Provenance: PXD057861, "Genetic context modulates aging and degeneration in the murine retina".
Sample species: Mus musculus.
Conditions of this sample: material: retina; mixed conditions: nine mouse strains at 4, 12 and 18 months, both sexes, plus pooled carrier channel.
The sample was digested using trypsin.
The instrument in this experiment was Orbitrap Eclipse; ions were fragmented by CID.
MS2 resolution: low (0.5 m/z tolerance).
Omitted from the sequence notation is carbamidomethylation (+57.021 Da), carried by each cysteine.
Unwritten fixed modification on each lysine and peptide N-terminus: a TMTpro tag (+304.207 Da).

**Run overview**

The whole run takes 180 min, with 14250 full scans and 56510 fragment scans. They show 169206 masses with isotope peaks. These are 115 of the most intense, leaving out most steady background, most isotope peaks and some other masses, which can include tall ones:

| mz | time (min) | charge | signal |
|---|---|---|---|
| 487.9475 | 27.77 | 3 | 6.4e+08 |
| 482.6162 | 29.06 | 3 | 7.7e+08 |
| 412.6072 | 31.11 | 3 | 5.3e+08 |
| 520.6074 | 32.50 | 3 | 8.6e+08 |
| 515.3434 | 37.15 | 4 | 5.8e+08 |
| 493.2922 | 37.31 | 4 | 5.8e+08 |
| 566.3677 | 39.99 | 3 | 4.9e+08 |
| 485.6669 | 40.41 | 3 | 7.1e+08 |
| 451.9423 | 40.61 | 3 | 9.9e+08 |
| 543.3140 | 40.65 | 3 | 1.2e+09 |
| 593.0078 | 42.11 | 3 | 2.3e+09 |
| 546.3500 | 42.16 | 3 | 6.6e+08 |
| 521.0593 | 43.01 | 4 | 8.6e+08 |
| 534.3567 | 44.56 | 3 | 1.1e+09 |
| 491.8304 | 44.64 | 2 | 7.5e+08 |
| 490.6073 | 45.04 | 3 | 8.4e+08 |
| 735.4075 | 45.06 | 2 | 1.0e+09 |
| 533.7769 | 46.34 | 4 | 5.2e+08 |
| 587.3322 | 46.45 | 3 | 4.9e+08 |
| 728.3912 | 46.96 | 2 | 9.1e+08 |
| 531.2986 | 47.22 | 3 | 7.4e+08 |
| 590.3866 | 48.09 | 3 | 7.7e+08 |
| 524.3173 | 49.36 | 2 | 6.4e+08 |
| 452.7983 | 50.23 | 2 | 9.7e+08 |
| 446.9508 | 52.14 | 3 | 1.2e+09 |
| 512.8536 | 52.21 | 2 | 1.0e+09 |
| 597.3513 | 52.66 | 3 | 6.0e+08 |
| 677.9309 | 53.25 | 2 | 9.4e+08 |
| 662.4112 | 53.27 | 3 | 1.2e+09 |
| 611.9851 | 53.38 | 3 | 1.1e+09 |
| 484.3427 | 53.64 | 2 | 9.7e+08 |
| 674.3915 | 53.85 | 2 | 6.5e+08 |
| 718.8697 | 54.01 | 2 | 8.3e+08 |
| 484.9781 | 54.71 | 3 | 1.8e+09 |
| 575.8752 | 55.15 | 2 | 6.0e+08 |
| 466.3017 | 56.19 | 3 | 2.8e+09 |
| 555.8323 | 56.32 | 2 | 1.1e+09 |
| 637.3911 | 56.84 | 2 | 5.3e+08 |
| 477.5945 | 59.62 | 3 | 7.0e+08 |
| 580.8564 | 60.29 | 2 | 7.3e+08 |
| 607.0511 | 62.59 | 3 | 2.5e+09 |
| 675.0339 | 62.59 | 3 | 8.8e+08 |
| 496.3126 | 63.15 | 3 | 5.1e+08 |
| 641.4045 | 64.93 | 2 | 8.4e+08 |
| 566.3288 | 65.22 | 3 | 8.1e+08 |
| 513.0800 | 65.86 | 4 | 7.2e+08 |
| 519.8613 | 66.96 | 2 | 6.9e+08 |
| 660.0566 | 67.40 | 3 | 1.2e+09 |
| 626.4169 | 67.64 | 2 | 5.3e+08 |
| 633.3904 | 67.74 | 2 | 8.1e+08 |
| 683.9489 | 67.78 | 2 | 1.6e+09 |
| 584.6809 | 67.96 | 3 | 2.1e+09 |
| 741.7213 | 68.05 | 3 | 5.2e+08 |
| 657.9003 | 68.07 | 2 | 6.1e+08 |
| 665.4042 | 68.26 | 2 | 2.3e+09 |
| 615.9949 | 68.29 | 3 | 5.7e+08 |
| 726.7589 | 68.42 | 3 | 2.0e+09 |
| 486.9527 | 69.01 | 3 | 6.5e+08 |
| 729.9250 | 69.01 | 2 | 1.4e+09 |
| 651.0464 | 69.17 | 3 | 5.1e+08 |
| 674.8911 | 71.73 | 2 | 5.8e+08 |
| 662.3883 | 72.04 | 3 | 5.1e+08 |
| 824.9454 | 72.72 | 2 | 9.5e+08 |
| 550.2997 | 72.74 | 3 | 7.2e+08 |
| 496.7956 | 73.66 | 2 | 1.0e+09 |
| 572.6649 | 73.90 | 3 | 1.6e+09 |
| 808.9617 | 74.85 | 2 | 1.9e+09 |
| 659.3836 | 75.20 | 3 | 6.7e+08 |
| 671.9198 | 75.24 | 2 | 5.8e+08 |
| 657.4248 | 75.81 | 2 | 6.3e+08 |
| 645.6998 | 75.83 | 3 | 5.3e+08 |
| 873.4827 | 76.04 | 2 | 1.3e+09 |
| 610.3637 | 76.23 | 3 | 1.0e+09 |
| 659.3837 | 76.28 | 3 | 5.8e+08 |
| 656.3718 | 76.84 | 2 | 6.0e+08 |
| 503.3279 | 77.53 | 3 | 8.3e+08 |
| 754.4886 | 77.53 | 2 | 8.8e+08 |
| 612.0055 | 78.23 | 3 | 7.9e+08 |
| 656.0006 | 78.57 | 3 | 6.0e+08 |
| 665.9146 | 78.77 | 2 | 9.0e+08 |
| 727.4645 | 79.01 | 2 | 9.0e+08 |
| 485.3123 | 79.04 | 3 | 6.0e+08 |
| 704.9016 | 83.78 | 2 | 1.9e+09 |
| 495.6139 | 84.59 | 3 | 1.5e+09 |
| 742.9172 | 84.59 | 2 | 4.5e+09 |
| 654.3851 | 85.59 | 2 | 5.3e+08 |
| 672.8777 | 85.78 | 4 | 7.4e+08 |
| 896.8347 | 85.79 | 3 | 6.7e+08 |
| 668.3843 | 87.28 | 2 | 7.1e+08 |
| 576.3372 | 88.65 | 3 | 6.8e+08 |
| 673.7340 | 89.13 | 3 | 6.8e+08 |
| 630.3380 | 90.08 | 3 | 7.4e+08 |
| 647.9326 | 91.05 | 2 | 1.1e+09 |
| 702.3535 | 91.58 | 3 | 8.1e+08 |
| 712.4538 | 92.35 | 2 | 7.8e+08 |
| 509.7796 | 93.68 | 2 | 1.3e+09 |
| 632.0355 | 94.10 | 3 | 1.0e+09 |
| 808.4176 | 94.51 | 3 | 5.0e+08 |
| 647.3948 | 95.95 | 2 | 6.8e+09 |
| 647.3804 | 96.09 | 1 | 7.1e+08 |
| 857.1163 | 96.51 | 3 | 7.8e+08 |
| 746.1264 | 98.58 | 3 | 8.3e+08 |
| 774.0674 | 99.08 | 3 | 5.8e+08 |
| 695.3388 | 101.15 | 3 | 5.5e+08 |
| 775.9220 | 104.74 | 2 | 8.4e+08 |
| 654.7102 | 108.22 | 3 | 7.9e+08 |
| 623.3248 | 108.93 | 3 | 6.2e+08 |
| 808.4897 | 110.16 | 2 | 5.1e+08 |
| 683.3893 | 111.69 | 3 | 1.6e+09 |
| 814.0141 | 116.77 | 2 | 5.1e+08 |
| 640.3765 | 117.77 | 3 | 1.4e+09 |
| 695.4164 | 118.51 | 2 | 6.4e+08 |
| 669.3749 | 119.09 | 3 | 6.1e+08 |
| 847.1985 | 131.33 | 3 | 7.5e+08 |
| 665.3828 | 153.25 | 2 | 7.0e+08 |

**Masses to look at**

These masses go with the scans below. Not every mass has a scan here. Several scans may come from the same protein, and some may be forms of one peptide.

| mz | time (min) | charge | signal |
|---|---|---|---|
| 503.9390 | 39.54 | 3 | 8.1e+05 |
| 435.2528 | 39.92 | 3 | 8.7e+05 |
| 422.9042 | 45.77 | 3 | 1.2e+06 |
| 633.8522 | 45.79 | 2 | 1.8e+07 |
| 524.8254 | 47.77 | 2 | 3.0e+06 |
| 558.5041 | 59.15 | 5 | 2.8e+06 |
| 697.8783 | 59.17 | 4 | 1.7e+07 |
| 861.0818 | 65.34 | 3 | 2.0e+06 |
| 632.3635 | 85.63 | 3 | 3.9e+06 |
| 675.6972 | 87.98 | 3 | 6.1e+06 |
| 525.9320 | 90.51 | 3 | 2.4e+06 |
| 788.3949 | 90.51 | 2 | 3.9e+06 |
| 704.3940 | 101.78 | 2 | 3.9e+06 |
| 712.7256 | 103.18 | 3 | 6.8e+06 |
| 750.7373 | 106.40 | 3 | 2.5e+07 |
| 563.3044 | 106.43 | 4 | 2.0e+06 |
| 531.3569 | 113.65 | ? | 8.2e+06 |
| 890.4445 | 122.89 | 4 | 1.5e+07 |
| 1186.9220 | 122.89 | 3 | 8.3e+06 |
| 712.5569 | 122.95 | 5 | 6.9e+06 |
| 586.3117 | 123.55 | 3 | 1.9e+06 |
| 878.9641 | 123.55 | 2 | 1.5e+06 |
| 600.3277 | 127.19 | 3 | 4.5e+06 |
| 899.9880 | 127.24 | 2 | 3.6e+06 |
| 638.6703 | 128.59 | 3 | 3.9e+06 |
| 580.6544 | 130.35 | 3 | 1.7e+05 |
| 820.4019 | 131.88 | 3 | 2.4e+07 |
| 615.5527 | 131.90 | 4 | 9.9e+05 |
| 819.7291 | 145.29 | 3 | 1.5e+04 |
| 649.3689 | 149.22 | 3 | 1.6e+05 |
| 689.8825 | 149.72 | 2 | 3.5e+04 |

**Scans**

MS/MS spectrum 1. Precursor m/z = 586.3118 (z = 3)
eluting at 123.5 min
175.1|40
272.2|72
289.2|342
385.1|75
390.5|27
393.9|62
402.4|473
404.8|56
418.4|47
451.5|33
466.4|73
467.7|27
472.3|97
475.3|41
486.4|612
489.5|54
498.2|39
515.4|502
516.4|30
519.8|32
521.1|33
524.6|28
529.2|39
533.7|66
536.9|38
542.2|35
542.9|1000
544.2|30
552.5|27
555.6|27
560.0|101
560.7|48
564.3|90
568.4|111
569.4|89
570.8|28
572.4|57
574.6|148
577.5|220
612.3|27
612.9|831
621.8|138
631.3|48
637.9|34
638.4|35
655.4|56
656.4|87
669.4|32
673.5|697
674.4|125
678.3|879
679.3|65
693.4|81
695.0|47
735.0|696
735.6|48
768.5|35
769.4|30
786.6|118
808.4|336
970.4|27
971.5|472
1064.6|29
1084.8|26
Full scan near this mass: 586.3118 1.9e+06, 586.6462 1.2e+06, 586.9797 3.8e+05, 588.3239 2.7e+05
Sequence: CVEDYLSAILNR
Reliability: 99%
Also possible: none close
Protein: Albumin (Alb, P07724)
Explained peaks: 272.2 (y2-NH3), 289.2 (y2), 393.9 (y7++), 402.4 (y3), 475.3 (y8++), 486.4 (b5++), 515.4 (y4), 516.4 (y4 iso1), 542.9 (b6++), 564.3 (b2), 568.4 (y5-H2O), 577.5 (b7-H2O++), 612.9 (b8-H2O++), 621.8 (b8++), 655.4 (y6-H2O), 656.4 (y6-NH3), 669.4 (b9-H2O++), 673.5 (y6), 674.4 (y6 iso1), 678.3 (b9++), 693.4 (b3), 735.0 (b10++), 786.6 (y7), 808.4 (b4), 971.5 (b5), 1064.6 (y9)

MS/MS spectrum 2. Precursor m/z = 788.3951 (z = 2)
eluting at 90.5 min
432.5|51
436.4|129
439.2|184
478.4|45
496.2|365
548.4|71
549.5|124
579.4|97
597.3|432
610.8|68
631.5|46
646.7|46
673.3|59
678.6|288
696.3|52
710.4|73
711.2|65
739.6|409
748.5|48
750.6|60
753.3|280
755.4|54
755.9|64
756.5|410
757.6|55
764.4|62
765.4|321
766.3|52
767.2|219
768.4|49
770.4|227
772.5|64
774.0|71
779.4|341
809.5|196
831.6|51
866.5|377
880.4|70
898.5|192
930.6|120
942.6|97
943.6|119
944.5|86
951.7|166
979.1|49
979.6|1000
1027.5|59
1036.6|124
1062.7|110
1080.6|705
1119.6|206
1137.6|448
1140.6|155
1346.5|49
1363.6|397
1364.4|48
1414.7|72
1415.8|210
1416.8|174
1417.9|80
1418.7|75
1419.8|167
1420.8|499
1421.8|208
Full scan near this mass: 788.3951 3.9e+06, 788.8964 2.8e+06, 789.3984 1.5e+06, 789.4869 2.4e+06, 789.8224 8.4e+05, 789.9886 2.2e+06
Sequence: MLEMGITGPEGH
Reliability: 99%
Also possible: none close
Protein: Dihydropyrimidinase-related protein 3 (Dpysl3, Q62188)
Explained peaks: 436.4 (b1), 439.2 (y4), 478.4 (y5-H2O), 496.2 (y5), 549.5 (b2), 579.4 (y6-H2O), 597.3 (y6), 678.6 (b3), 710.4 (y7), 767.2 (y8), 768.4 (y8 iso1), 779.4 (precursor-H2O++), 809.5 (b4), 866.5 (b5), 880.4 (y9-H2O), 898.5 (y9), 951.7 (a6), 979.6 (b6), 1027.5 (y10), 1062.7 (b7-H2O), 1080.6 (b7), 1119.6 (b8-H2O), 1137.6 (b8), 1140.6 (y11), 1363.6 (b10), 1420.8 (b11), 1421.8 (b11 iso1)

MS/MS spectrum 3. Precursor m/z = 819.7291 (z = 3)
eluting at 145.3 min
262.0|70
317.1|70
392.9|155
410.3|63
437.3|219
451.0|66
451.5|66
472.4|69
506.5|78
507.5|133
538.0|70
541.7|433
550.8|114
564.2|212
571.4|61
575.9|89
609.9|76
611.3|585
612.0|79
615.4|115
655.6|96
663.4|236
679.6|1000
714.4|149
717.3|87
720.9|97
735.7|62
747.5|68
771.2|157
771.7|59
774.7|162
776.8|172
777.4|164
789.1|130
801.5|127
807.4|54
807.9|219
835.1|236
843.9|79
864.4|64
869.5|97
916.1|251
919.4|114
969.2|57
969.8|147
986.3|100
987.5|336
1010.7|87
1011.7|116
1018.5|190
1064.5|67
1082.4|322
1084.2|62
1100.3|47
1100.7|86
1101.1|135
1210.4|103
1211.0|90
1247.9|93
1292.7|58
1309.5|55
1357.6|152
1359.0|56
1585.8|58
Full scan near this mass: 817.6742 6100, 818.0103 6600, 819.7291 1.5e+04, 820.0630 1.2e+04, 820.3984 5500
Sequence: T(-18.01)VM(+15.99)DDFAQFLDTCCK
Reliability: 35%
Also possible: TVM(+15.99)DD(-18.01)FAQFLDTCCK [25%]; TVM(+15.99)D(-18.01)DFAQFLDTCCK [25%]
These differ only in where the modification sits.
Protein: Albumin (Alb, P07724)
Explained peaks (top candidate): 451.5 (y1), 541.7 (b7++), 550.8 (y6++), 611.3 (y2), 615.4 (y7-H2O++), 679.6 (b9++), 735.7 (b10++), 771.2 (y3), 835.1 (b12-H2O++), 843.9 (b12++), 864.4 (b5), 986.3 (y13++), 987.5 (y5), 1064.5 (b7-H2O), 1082.4 (b7), 1100.7 (y6), 1210.4 (b8), 1357.6 (b9), 1585.8 (b11)

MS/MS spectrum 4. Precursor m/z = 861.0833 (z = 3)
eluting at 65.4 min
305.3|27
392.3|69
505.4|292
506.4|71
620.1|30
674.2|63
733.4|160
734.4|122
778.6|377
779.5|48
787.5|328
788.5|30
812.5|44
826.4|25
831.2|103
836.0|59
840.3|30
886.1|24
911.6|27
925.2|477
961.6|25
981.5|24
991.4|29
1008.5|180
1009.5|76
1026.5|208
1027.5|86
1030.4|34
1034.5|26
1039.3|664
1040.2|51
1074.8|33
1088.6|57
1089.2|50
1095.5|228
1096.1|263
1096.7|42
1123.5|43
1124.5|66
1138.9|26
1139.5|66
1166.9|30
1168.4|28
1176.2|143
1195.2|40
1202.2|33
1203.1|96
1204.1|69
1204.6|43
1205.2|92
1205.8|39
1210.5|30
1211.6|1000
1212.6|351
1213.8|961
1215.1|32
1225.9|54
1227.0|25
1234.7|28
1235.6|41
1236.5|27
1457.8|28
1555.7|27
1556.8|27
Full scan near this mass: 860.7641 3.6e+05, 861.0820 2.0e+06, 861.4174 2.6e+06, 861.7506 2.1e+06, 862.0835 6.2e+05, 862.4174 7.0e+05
Sequence: SPCYVDKDCDLDVACR
Reliability: 99%
Also possible: none close
Protein: Aldehyde dehydrogenase, dimeric NADP-preferring (Aldh3a1, P47739)
Explained peaks: 392.3 (b1), 505.4 (y4), 506.4 (y4 iso1), 733.4 (y6), 778.6 (y10++), 787.5 (b8++), 812.5 (b4), 836.0 (y11++), 911.6 (b5), 925.2 (b10++), 981.5 (b11++), 1008.5 (y8), 1009.5 (y8 iso1), 1026.5 (b6), 1027.5 (b6 iso1), 1039.3 (b12++), 1088.6 (b13++), 1095.5 (y15++), 1123.5 (y9), 1195.2 (b15-H2O++)

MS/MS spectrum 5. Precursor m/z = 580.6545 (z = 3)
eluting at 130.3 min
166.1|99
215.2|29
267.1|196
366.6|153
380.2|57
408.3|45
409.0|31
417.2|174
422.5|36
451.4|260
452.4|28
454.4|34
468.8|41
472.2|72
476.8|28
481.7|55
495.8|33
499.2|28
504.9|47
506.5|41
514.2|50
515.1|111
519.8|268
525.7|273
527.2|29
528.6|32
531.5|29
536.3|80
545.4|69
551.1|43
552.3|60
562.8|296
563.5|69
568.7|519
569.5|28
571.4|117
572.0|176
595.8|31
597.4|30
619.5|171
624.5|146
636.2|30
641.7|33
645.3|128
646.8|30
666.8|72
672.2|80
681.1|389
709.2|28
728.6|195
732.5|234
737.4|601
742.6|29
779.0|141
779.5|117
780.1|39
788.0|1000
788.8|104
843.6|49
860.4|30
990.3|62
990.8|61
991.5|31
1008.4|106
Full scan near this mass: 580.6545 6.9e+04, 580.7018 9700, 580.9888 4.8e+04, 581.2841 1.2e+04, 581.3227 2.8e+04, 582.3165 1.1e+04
Sequence: SNLLTQDNGILTF
Reliability: 90%
Also possible: none close
Protein: BOS complex subunit NOMO1 (Nomo1, Q6GQT9)
Explained peaks: 166.1 (y1), 267.1 (y2), 380.2 (y3), 417.2 (b5++), 506.5 (b2), 595.8 (b8++), 619.5 (b3), 624.5 (b9++), 681.1 (b10++), 728.6 (b11-H2O++), 732.5 (b4), 737.4 (b11++), 779.0 (b12-H2O++), 779.5 (y7), 788.0 (b12++), 1008.4 (y9)

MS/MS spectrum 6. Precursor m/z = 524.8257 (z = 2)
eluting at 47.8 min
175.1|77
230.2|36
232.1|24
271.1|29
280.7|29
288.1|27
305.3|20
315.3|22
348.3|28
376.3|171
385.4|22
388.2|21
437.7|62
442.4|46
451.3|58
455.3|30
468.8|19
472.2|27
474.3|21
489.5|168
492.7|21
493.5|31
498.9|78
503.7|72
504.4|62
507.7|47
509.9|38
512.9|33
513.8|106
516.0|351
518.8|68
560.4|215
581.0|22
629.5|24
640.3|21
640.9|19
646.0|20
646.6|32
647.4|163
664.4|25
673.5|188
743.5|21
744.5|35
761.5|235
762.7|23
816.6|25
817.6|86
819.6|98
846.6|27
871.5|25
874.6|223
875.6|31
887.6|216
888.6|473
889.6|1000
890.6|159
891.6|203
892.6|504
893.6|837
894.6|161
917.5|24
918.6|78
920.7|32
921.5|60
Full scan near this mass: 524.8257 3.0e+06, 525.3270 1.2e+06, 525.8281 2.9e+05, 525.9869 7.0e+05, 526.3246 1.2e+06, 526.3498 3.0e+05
Sequence: ALASNLR
Reliability: 95%
Also possible: none close
Protein: Aldehyde dehydrogenase, dimeric NADP-preferring (Aldh3a1, P47739)
Explained peaks: 348.3 (a1), 376.3 (b1), 489.5 (b2 or y4), 516.0 (precursor-H2O++), 560.4 (y5 or b3), 629.5 (b4-H2O), 647.4 (b4), 673.5 (y6), 743.5 (b5-H2O), 744.5 (b5-NH3), 761.5 (b5), 762.7 (b5 iso1), 846.6 (a6), 874.6 (b6), 875.6 (b6 iso1)

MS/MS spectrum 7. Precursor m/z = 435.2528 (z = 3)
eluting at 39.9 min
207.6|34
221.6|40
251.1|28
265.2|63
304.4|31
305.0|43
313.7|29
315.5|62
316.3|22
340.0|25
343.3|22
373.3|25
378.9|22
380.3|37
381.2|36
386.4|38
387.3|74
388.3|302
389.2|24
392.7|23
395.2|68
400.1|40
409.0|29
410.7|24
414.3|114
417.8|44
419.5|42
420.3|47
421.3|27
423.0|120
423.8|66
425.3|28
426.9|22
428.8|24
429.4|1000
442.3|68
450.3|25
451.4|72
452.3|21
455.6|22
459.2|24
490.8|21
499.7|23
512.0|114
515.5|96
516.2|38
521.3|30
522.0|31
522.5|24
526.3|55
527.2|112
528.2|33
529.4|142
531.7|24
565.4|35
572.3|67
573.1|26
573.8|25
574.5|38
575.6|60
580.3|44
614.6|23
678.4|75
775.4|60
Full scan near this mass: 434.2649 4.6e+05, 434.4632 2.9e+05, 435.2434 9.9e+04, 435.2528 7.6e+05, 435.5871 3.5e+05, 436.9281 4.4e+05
Sequence: HSPYQVLR
Reliability: 98%
Also possible: none close
Protein: Retinal guanylyl cyclase 2 (Gucy2f, Q5SDA5)
Explained peaks: 387.3 (y3), 388.3 (y6++), 414.3 (a1), 423.0 (y7-H2O++), 429.4 (precursor-H2O+++), 442.3 (b1), 515.5 (y4), 529.4 (b2), 678.4 (y5)

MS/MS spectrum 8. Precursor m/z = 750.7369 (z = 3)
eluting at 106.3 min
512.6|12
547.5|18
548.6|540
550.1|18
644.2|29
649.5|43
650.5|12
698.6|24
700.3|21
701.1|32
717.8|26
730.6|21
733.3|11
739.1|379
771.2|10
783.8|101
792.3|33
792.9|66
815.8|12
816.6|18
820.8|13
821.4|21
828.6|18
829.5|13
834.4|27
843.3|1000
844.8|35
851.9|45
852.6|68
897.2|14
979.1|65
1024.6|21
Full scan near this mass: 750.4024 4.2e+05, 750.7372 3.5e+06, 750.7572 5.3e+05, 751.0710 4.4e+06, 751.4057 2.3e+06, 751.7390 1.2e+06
Sequence: GMYDGPVFDLTTTPK
Reliability: 90%
Also possible: none close
Protein: Dihydropyrimidinase-related protein 3 (Dpysl3, Q62188)
Explained peaks: 548.6 (y2), 644.2 (b9++), 649.5 (y3), 650.5 (y3 iso1), 843.3 (b13-H2O++), 1024.6 (b7)

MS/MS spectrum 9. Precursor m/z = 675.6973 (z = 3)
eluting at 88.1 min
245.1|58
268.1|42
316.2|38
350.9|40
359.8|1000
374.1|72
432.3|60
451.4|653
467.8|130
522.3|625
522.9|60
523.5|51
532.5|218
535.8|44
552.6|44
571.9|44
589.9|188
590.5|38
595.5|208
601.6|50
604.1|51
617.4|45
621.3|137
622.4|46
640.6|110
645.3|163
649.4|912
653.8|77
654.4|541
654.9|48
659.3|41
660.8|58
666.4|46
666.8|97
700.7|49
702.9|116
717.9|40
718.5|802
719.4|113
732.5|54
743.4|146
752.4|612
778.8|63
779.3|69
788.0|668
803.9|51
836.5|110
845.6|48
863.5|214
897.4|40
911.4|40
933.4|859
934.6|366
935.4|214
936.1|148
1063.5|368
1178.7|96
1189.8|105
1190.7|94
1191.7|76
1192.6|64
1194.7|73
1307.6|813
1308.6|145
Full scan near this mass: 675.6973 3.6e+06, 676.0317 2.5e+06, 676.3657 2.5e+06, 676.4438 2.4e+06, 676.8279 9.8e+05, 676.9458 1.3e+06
Sequence: GLSDWAEDEPVAK
Reliability: 99%
Also possible: none close
Protein: Aldehyde dehydrogenase, dimeric NADP-preferring (Aldh3a1, P47739)
Explained peaks: 359.8 (y4++), 451.4 (y1), 467.8 (b6++), 522.3 (y2), 532.5 (b7++), 589.9 (b8++), 621.3 (y3), 622.4 (y3 iso1), 645.3 (b9-H2O++), 649.4 (a4), 654.4 (b9++), 702.9 (b10++), 718.5 (y4), 719.4 (y4 iso1), 732.5 (y10++), 743.4 (b11-H2O++), 752.4 (b11++), 788.0 (b12++), 845.6 (b5-H2O), 863.5 (b5), 1063.5 (b7), 1178.7 (b8), 1307.6 (b9), 1308.6 (b9 iso1)

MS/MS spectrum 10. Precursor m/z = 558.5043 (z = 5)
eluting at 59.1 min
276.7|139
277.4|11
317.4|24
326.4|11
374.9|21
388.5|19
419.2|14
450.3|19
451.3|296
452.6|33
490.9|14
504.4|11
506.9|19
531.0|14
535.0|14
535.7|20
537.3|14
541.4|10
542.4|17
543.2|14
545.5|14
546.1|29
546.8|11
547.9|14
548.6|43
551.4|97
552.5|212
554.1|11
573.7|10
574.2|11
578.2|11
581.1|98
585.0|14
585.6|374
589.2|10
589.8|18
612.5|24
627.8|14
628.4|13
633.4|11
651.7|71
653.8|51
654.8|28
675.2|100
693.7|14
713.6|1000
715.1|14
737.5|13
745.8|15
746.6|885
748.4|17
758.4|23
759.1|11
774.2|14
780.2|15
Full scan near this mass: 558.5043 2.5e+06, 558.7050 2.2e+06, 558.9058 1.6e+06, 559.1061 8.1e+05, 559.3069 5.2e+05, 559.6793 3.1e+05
Sequence: NKEDQYEHLDAADVTK
Reliability: 99%
Also possible: none close
Protein: Heat shock 70 kDa protein 4 (Hspa4, Q61316)
Explained peaks: 276.7 (y2++), 451.3 (y1), 548.6 (b4++), 552.5 (y2), 612.5 (b5++), 675.2 (b12+++), 713.6 (b13+++), 746.6 (b14+++)

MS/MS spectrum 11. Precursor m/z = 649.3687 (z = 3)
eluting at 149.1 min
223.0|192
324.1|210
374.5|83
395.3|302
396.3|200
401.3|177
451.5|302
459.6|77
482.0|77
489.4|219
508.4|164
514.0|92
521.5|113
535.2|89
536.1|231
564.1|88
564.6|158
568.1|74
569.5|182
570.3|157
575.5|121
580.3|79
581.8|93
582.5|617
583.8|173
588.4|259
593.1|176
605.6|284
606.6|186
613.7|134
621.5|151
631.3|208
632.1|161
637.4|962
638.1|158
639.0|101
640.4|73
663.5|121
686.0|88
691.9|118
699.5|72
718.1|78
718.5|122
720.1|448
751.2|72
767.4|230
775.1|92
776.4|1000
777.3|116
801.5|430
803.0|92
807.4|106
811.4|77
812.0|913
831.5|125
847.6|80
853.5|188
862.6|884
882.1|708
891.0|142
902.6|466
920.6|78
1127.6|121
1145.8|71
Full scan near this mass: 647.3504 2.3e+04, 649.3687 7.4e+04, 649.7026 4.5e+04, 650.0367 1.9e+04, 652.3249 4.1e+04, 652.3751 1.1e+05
Sequence: IAPNTPQLADLIATGF
Reliability: 90%
Also possible: none close
Protein: BOS complex subunit NOMO1 (Nomo1, Q6GQT9)
Explained peaks: 223.0 (y2), 324.1 (y3), 395.3 (y4), 489.4 (b2), 508.4 (y5), 621.5 (y6), 663.5 (b10++), 720.1 (b11++), 776.4 (b12++), 801.5 (b5), 803.0 (b13-H2O++), 807.4 (y8), 812.0 (b13++), 853.5 (b14-H2O++), 862.6 (b14++), 882.1 (b15-H2O++), 891.0 (b15++), 920.6 (y9), 1145.8 (y11)

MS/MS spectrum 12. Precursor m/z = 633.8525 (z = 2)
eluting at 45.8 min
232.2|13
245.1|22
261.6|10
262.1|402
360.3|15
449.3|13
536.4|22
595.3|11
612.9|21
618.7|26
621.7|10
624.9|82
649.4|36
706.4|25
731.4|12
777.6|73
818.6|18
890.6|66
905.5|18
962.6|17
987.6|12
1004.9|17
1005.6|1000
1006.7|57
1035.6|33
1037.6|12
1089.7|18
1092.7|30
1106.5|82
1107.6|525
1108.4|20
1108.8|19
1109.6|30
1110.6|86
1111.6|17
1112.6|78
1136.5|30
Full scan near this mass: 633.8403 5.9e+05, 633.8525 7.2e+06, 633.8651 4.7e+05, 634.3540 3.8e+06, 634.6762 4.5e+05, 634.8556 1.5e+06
Sequence: GSSIGAIDSR
Reliability: 99%
Also possible: none close
Protein: Citrate synthase, mitochondrial (Cs, Q9CZU6)
Explained peaks: 245.1 (y2-NH3), 262.1 (y2), 536.4 (b3), 624.9 (precursor-H2O++), 649.4 (b4), 706.4 (b5), 777.6 (b6), 890.6 (b7), 1005.6 (b8), 1006.7 (b8 iso1), 1092.7 (b9)

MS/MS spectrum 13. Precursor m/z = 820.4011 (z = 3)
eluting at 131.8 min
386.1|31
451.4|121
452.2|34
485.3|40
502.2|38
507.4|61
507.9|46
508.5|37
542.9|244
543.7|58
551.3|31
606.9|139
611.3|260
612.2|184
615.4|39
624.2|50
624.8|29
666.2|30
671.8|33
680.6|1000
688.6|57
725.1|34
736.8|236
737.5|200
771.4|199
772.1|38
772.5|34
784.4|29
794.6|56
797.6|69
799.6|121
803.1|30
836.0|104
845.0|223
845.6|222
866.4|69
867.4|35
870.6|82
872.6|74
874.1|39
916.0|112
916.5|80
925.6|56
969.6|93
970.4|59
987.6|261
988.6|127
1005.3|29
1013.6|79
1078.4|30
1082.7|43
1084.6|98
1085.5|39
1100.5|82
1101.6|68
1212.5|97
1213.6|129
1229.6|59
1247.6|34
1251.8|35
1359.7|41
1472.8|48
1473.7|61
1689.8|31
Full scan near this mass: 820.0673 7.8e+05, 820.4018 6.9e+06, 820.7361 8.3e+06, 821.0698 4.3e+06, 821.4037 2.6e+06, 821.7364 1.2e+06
Sequence: TVMDDFAQFLDTCCK
Reliability: 99%
Also possible: none close
Protein: Albumin (Alb, P07724)
Explained peaks: 451.4 (y1), 542.9 (b7++), 606.9 (b8++), 611.3 (y2), 615.4 (y7-H2O++), 680.6 (b9++), 688.6 (y8++), 736.8 (b10++), 771.4 (y3), 794.6 (b11++), 797.6 (y10++), 836.0 (b12-H2O++), 845.0 (b12++), 866.4 (b5), 867.4 (b5 iso1), 872.6 (y4), 916.0 (b13-H2O++), 987.6 (y5), 988.6 (y5 iso1), 1005.3 (b14++), 1013.6 (b6), 1082.7 (y6-H2O), 1084.6 (b7), 1085.5 (b7 iso1), 1100.5 (y6), 1101.6 (y6 iso1), 1212.5 (b8), 1229.6 (y7-H2O), 1247.6 (y7), 1359.7 (b9), 1472.8 (b10)

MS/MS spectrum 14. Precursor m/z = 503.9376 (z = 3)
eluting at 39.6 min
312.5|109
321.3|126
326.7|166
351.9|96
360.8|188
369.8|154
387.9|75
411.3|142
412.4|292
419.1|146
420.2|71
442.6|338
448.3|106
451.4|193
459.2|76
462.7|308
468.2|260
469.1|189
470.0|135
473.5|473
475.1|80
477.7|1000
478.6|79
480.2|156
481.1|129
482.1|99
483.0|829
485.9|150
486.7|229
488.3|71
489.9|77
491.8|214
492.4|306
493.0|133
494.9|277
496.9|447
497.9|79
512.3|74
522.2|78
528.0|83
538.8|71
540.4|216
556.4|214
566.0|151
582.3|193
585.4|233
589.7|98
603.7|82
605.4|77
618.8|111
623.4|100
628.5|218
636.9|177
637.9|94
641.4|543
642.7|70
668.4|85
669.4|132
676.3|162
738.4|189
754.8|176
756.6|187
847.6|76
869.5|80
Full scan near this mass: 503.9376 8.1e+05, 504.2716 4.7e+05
Sequence: YNSSLTEHVR
Reliability: 99%
Also possible: none close
Protein: Zinc finger protein 37 (Zfp37, P17141)
Explained peaks: 321.3 (y5++), 411.3 (y3), 468.2 (b1), 485.9 (b6++), 540.4 (y4), 582.3 (b2), 618.8 (b8++), 641.4 (y5 or a3), 668.4 (b9++), 669.4 (b3), 756.6 (b4), 869.5 (b5)

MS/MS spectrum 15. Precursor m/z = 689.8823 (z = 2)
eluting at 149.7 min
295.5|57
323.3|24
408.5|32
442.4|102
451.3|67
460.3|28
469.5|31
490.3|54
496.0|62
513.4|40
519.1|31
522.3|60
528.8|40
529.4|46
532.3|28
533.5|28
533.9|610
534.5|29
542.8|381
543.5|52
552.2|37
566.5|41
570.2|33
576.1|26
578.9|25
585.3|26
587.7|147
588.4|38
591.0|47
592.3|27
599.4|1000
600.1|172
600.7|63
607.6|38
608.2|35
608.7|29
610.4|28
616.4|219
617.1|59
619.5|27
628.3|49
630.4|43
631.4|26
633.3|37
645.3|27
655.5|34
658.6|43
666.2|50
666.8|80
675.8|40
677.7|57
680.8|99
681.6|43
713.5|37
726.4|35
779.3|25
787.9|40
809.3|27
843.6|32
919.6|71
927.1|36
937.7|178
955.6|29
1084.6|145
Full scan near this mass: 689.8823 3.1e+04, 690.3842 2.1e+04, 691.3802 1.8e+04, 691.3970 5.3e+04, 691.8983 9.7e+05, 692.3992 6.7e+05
Sequence: DVFLGTFLY
Reliability: 99%
Also possible: none close
Protein: Albumin (Alb, P07724)
Explained peaks: 295.5 (y2), 442.4 (y3), 543.5 (y4), 666.8 (b3), 680.8 (precursor-H2O++), 713.5 (y6), 919.6 (b6-H2O), 937.7 (b6), 1084.6 (b7)

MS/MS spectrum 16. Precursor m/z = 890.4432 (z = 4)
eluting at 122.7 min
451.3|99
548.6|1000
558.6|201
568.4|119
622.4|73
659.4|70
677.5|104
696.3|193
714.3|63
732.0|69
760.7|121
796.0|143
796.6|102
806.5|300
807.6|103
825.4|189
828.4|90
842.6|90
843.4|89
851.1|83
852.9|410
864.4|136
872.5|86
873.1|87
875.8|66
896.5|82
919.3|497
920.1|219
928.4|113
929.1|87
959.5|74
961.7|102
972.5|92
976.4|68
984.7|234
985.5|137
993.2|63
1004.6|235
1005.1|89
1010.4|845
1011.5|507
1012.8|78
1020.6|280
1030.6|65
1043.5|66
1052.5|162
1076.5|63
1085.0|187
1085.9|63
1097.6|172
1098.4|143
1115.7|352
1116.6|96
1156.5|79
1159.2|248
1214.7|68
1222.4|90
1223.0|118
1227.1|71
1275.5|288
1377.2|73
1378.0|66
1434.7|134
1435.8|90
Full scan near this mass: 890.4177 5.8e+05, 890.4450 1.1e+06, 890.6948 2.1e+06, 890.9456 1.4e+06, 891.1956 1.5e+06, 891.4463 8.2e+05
Sequence: CCAEANPPACYGTVLAEFQPLVEEPK
Reliability: 99%
Also possible: none close
Protein: Albumin (Alb, P07724)
Explained peaks: 451.3 (y1), 548.6 (y2), 558.6 (y7++), 622.4 (y8++), 659.4 (y3-H2O), 677.5 (y3), 696.3 (b3), 760.7 (y10++), 796.0 (y11++), 806.5 (y4), 807.6 (y4 iso1), 825.4 (b4), 852.9 (y12++), 896.5 (b5), 919.3 (b14-H2O++), 928.4 (b14++), 1010.4 (b6), 1011.5 (b6 iso1), 1020.6 (b16++), 1085.0 (b17++), 1115.7 (y7), 1116.6 (y7 iso1), 1275.5 (y20++ or b9), 1377.2 (b22++)

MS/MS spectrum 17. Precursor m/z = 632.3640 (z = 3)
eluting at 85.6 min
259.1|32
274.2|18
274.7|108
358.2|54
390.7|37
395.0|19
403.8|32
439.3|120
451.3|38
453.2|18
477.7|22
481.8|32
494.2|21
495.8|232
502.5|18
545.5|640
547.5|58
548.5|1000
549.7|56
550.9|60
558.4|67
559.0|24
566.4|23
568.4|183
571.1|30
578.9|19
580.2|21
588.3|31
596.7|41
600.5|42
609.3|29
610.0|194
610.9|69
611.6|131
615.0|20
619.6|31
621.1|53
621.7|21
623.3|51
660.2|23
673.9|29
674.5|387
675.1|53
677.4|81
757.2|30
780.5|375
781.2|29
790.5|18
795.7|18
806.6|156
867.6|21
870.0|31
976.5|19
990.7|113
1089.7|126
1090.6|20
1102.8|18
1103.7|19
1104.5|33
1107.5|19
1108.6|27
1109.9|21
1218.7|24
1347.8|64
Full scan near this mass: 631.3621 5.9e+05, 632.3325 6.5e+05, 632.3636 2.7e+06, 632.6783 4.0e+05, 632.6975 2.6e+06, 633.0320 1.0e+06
Compared with scan 16, this peptide measures about 1663.67 Da lighter. The peaks in common include that scan's y1, y2, y3, y4 and y7++. Shifted by that mass, divided by the ion's charge: that scan's b22++ to 545.5 (b7++ here).
Sequence: AEFQPLVEEPK
Reliability: 99%
Also possible: none close
Protein: Albumin (Alb, P07724)
Explained peaks: 274.7 (y2++), 403.8 (y4++), 439.3 (b5++), 451.3 (y1), 495.8 (b6++), 545.5 (b7++), 548.5 (y2), 549.7 (y2 iso1), 558.4 (y7++), 610.0 (b8++), 674.5 (b9++), 677.4 (y3), 780.5 (b4), 806.6 (y4), 990.7 (b6), 1089.7 (b7), 1090.6 (b7 iso1), 1218.7 (b8), 1347.8 (b9)

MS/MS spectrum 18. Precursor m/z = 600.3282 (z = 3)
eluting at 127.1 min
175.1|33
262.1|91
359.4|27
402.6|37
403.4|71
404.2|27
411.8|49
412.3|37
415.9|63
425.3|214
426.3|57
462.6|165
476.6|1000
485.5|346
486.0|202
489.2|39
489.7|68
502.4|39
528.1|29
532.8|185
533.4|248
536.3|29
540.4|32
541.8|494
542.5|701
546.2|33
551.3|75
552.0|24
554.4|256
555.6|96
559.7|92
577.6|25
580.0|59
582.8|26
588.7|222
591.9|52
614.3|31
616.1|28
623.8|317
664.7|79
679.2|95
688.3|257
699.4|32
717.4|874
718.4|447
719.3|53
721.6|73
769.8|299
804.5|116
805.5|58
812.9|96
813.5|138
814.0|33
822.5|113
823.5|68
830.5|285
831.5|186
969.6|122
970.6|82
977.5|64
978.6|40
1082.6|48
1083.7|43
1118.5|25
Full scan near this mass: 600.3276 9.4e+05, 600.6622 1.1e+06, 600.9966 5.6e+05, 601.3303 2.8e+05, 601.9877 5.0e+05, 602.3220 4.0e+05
Sequence: VFLGTFLYEYSR
Reliability: 99%
Also possible: none close
Protein: Albumin (Alb, P07724)
Explained peaks: 175.1 (y1), 262.1 (y2), 359.4 (y5++), 415.9 (y6++), 425.3 (y3), 426.3 (y3 iso1), 476.6 (b6-H2O++), 485.5 (b6++), 536.3 (y4-H2O), 541.8 (b7++), 551.3 (b2), 554.4 (y4), 623.8 (b8++), 664.7 (b3), 679.2 (b9-H2O++), 688.3 (b9++), 699.4 (y5-H2O), 717.4 (y5), 718.4 (y5 iso1), 721.6 (b4), 769.8 (b10++), 812.9 (b11++), 822.5 (b5), 823.5 (b5 iso1), 830.5 (y6), 831.5 (y6 iso1), 969.6 (b6), 970.6 (b6 iso1), 977.5 (y7), 978.6 (y7 iso1), 1082.6 (b7)

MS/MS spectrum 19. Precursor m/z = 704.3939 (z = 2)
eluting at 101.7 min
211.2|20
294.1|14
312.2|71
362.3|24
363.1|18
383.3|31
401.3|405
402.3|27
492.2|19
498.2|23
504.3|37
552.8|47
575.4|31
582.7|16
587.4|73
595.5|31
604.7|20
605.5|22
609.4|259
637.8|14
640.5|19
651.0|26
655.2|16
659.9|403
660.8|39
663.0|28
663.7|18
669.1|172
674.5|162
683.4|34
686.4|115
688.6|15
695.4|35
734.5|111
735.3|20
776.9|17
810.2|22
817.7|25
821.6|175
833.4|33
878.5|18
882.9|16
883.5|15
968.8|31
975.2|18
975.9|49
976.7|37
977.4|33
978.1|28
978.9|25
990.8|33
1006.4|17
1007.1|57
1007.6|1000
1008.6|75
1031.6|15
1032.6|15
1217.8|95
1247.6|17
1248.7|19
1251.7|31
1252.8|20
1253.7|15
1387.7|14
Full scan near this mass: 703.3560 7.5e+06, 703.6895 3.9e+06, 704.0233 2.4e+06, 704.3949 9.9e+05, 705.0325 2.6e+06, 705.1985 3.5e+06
Sequence: GNVVFGEPITA
Reliability: 99%
Also possible: none close
Protein: Dihydropyrimidinase-related protein 3 (Dpysl3, Q62188)
Explained peaks: 362.3 (b1), 383.3 (y4-H2O), 401.3 (y4), 402.3 (y4 iso1), 575.4 (b3), 587.4 (y6), 674.5 (b4), 695.4 (precursor-H2O++), 734.5 (y7), 735.3 (y7 iso1), 821.6 (b5), 833.4 (y8), 1007.6 (b7), 1008.6 (b7 iso1), 1217.8 (b9)

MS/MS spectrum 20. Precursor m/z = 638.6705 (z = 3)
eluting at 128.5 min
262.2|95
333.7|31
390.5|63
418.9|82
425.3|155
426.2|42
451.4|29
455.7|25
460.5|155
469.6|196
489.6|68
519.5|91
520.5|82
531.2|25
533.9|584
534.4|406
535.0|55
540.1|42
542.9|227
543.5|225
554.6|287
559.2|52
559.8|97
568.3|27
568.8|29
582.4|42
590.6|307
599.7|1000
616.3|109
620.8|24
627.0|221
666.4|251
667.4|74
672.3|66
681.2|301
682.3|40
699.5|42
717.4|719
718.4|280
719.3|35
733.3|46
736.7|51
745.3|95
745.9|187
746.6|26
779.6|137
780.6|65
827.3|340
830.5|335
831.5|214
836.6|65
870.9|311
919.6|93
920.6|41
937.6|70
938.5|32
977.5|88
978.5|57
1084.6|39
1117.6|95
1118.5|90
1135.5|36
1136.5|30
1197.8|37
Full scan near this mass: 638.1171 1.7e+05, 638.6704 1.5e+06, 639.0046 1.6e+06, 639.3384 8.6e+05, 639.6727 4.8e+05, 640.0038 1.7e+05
Compared with scan 18, the neutral mass is about 115.03 Da heavier. Recurring here: scan 18's y2, y3, y5, y6 and y7. Moved by the same mass: scan 18's b2 to 666.4 (b3 here), b3 to 779.6 (b4 here), b4 to 836.6 (b5 here), b5 to 937.6 (b6 here), b6 to 1084.6 (b7 here).
Sequence: DVFLGTFLYEYSR
Reliability: 99%
Also possible: none close
Protein: Albumin (Alb, P07724)
Explained peaks: 262.2 (y2), 418.9 (b5++), 425.3 (y3), 426.2 (y3 iso1), 460.5 (b6-H2O++), 469.6 (b6++), 519.5 (b2), 533.9 (b7-H2O++), 540.1 (y8++), 542.9 (b7++), 568.3 (y9++), 590.6 (b8-H2O++), 599.7 (b8++), 666.4 (b3), 667.4 (b3 iso1), 681.2 (b9++), 699.5 (y5-H2O), 717.4 (y5), 718.4 (y5 iso1), 745.9 (b10++), 779.6 (b4), 780.6 (b4 iso1), 827.3 (b11++), 830.5 (y6), 831.5 (y6 iso1), 836.6 (b5), 870.9 (b12++), 919.6 (b6-H2O), 920.6 (b6-H2O iso1), 937.6 (b6), 938.5 (b6 iso1), 977.5 (y7), 978.5 (y7 iso1), 1084.6 (b7), 1197.8 (b8)

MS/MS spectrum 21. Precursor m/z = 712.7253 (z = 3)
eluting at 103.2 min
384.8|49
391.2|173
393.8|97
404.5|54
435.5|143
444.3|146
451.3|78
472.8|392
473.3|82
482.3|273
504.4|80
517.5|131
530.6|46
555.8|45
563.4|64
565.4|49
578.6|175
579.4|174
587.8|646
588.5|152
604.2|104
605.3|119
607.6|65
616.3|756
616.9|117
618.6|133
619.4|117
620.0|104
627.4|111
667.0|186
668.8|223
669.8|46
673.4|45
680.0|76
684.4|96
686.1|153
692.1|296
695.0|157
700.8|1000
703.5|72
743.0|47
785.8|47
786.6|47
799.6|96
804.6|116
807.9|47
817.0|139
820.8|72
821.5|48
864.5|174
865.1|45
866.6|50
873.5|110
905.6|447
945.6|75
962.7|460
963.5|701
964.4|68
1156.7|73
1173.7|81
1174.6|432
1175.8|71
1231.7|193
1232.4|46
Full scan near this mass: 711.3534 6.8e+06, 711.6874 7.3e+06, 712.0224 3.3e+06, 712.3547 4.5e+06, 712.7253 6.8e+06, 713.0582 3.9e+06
Sequence: VIVSTTGPNPFNTLTDR
Reliability: 99%
Also possible: none close
Protein: Alpha-adducin (Add1, Q9QYC0)
Explained peaks: 391.2 (y3), 404.5 (b1), 482.3 (y8++), 504.4 (y4), 517.5 (b2), 578.6 (b9-H2O++), 587.8 (y10++ or b9++), 605.3 (y5), 616.3 (y11++), 667.0 (y12++), 703.5 (b4), 804.6 (b5), 817.0 (b13++), 866.6 (y7), 873.5 (b14++), 905.6 (b6), 962.7 (b7), 963.5 (y8), 964.4 (y8 iso1), 1173.7 (b9), 1174.6 (y10), 1175.8 (y10 iso1), 1231.7 (y11)

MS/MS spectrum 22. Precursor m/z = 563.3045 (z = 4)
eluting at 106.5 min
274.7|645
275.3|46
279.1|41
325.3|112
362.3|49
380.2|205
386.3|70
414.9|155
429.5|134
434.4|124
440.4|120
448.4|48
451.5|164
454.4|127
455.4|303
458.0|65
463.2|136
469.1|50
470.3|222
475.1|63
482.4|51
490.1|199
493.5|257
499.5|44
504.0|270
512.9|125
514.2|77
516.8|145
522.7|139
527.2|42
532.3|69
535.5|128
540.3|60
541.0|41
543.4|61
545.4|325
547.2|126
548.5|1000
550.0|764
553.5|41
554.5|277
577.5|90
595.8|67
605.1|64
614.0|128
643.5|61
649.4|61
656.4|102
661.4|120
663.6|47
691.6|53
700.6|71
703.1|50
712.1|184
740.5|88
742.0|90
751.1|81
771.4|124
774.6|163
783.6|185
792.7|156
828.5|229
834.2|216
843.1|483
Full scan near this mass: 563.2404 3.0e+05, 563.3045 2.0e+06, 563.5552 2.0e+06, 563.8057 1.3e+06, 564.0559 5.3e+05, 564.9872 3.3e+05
Sequence: GMYDGPVFDLTTTPK
Reliability: 99%
Also possible: none close
Protein: Dihydropyrimidinase-related protein 3 (Dpysl3, Q62188)
Explained peaks: 274.7 (y2++), 362.3 (b1), 451.5 (y1), 493.5 (b2), 504.0 (b7-H2O++), 512.9 (b7++), 548.5 (y2), 614.0 (y8++), 649.4 (y3), 656.4 (b3), 663.6 (y9++), 700.6 (b10++), 712.1 (y10++), 740.5 (y11++), 751.1 (b11++), 771.4 (b4), 792.7 (b12-H2O++), 828.5 (b5), 843.1 (b13-H2O++)

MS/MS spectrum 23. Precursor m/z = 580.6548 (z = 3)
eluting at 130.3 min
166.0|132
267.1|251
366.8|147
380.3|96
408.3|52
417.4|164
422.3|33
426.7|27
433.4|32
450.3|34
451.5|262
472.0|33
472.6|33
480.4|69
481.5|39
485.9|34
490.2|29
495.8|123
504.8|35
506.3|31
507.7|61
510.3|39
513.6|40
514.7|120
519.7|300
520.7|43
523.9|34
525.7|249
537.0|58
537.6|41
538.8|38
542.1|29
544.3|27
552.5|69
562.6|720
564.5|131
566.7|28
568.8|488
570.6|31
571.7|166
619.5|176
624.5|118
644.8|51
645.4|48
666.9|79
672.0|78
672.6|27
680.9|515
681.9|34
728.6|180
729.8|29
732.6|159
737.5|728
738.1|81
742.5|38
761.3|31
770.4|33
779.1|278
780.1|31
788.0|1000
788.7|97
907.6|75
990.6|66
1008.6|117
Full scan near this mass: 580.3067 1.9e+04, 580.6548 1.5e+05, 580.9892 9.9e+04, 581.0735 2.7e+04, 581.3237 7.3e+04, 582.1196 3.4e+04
Same precursor as scan 5 and at about the same time. Shared peaks include scan 5's b9++, b10++, b11++, b12++, y1, y2, y3 and y9.
Sequence: SNLLTQDNGILTF
Reliability: 90%
Also possible: none close
Protein: BOS complex subunit NOMO1 (Nomo1, Q6GQT9)
Explained peaks: 166.0 (y1), 267.1 (y2), 366.8 (b4++), 380.3 (y3), 417.4 (b5++), 506.3 (b2), 619.5 (b3), 624.5 (b9++), 680.9 (b10++), 728.6 (b11-H2O++), 732.6 (b4), 737.5 (b11++), 779.1 (b12-H2O++), 788.0 (b12++), 907.6 (y8), 1008.6 (y9)

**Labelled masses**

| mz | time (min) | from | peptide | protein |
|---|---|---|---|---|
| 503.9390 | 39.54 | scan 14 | YNSSLTEHVR | Zfp37 |
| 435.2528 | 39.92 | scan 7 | HSPYQVLR | Gucy2f |
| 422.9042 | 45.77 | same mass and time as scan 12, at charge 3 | GSSIGAIDSR | Cs |
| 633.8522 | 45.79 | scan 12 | GSSIGAIDSR | Cs |
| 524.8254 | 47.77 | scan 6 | ALASNLR | Aldh3a1 |
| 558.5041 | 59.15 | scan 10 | NKEDQYEHLDAADVTK | Hspa4 |
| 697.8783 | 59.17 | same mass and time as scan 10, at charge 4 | NKEDQYEHLDAADVTK | Hspa4 |
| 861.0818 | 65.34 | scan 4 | SPCYVDKDCDLDVACR | Aldh3a1 |
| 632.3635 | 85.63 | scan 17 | AEFQPLVEEPK | Alb |
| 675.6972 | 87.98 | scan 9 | GLSDWAEDEPVAK | Aldh3a1 |
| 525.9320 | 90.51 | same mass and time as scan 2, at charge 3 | MLEMGITGPEGH | Dpysl3 |
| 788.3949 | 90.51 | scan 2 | MLEMGITGPEGH | Dpysl3 |
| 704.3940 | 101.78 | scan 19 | GNVVFGEPITA | Dpysl3 |
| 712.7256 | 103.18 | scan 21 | VIVSTTGPNPFNTLTDR | Add1 |
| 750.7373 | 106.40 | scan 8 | GMYDGPVFDLTTTPK | Dpysl3 |
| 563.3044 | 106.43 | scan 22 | GMYDGPVFDLTTTPK | Dpysl3 |
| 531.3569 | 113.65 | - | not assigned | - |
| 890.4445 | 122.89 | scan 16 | CCAEANPPACYGTVLAEFQPLVEEPK | Alb |
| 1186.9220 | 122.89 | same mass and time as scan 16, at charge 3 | CCAEANPPACYGTVLAEFQPLVEEPK | Alb |
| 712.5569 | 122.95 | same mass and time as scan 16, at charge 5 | CCAEANPPACYGTVLAEFQPLVEEPK | Alb |
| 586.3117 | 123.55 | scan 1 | CVEDYLSAILNR | Alb |
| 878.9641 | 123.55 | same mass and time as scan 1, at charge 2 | CVEDYLSAILNR | Alb |
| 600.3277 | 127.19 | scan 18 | VFLGTFLYEYSR | Alb |
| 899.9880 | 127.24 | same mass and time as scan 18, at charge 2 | VFLGTFLYEYSR | Alb |
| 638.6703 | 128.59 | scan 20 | DVFLGTFLYEYSR | Alb |
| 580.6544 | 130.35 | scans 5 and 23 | SNLLTQDNGILTF | Nomo1 |
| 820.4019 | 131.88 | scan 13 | TVMDDFAQFLDTCCK | Alb |
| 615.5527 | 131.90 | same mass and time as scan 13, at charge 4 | TVMDDFAQFLDTCCK | Alb |
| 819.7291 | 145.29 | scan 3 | T(-18.01)VM(+15.99)DDFAQFLDTCCK (site uncertain) | Alb |
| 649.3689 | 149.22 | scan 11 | IAPNTPQLADLIATGF | Nomo1 |
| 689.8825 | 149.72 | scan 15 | DVFLGTFLY | Alb |

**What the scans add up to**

- Scans 1, 3, 13, 15, 16, 17, 18 and 20: 7 peptides of Albumin (Alb, P07724). These scans cover residues 348-360, 384-409, 472-483 and 570-584 of its 608 residues.
- Scans 2, 8, 19 and 22: 3 peptides of Dihydropyrimidinase-related protein 3 (Dpysl3, Q62188). These scans cover residues 212-223, 271-281 and 497-511 of its 570 residues.
- Scans 4, 6 and 9: 3 peptides of Aldehyde dehydrogenase, dimeric NADP-preferring (Aldh3a1, P47739). These scans cover residues 47-53, 77-89 and 215-230 of its 453 residues.
- Scans 5, 11 and 23: 2 peptides of BOS complex subunit NOMO1 (Nomo1, Q6GQT9). These scans cover residues 385-400 and 896-908 of its 1214 residues.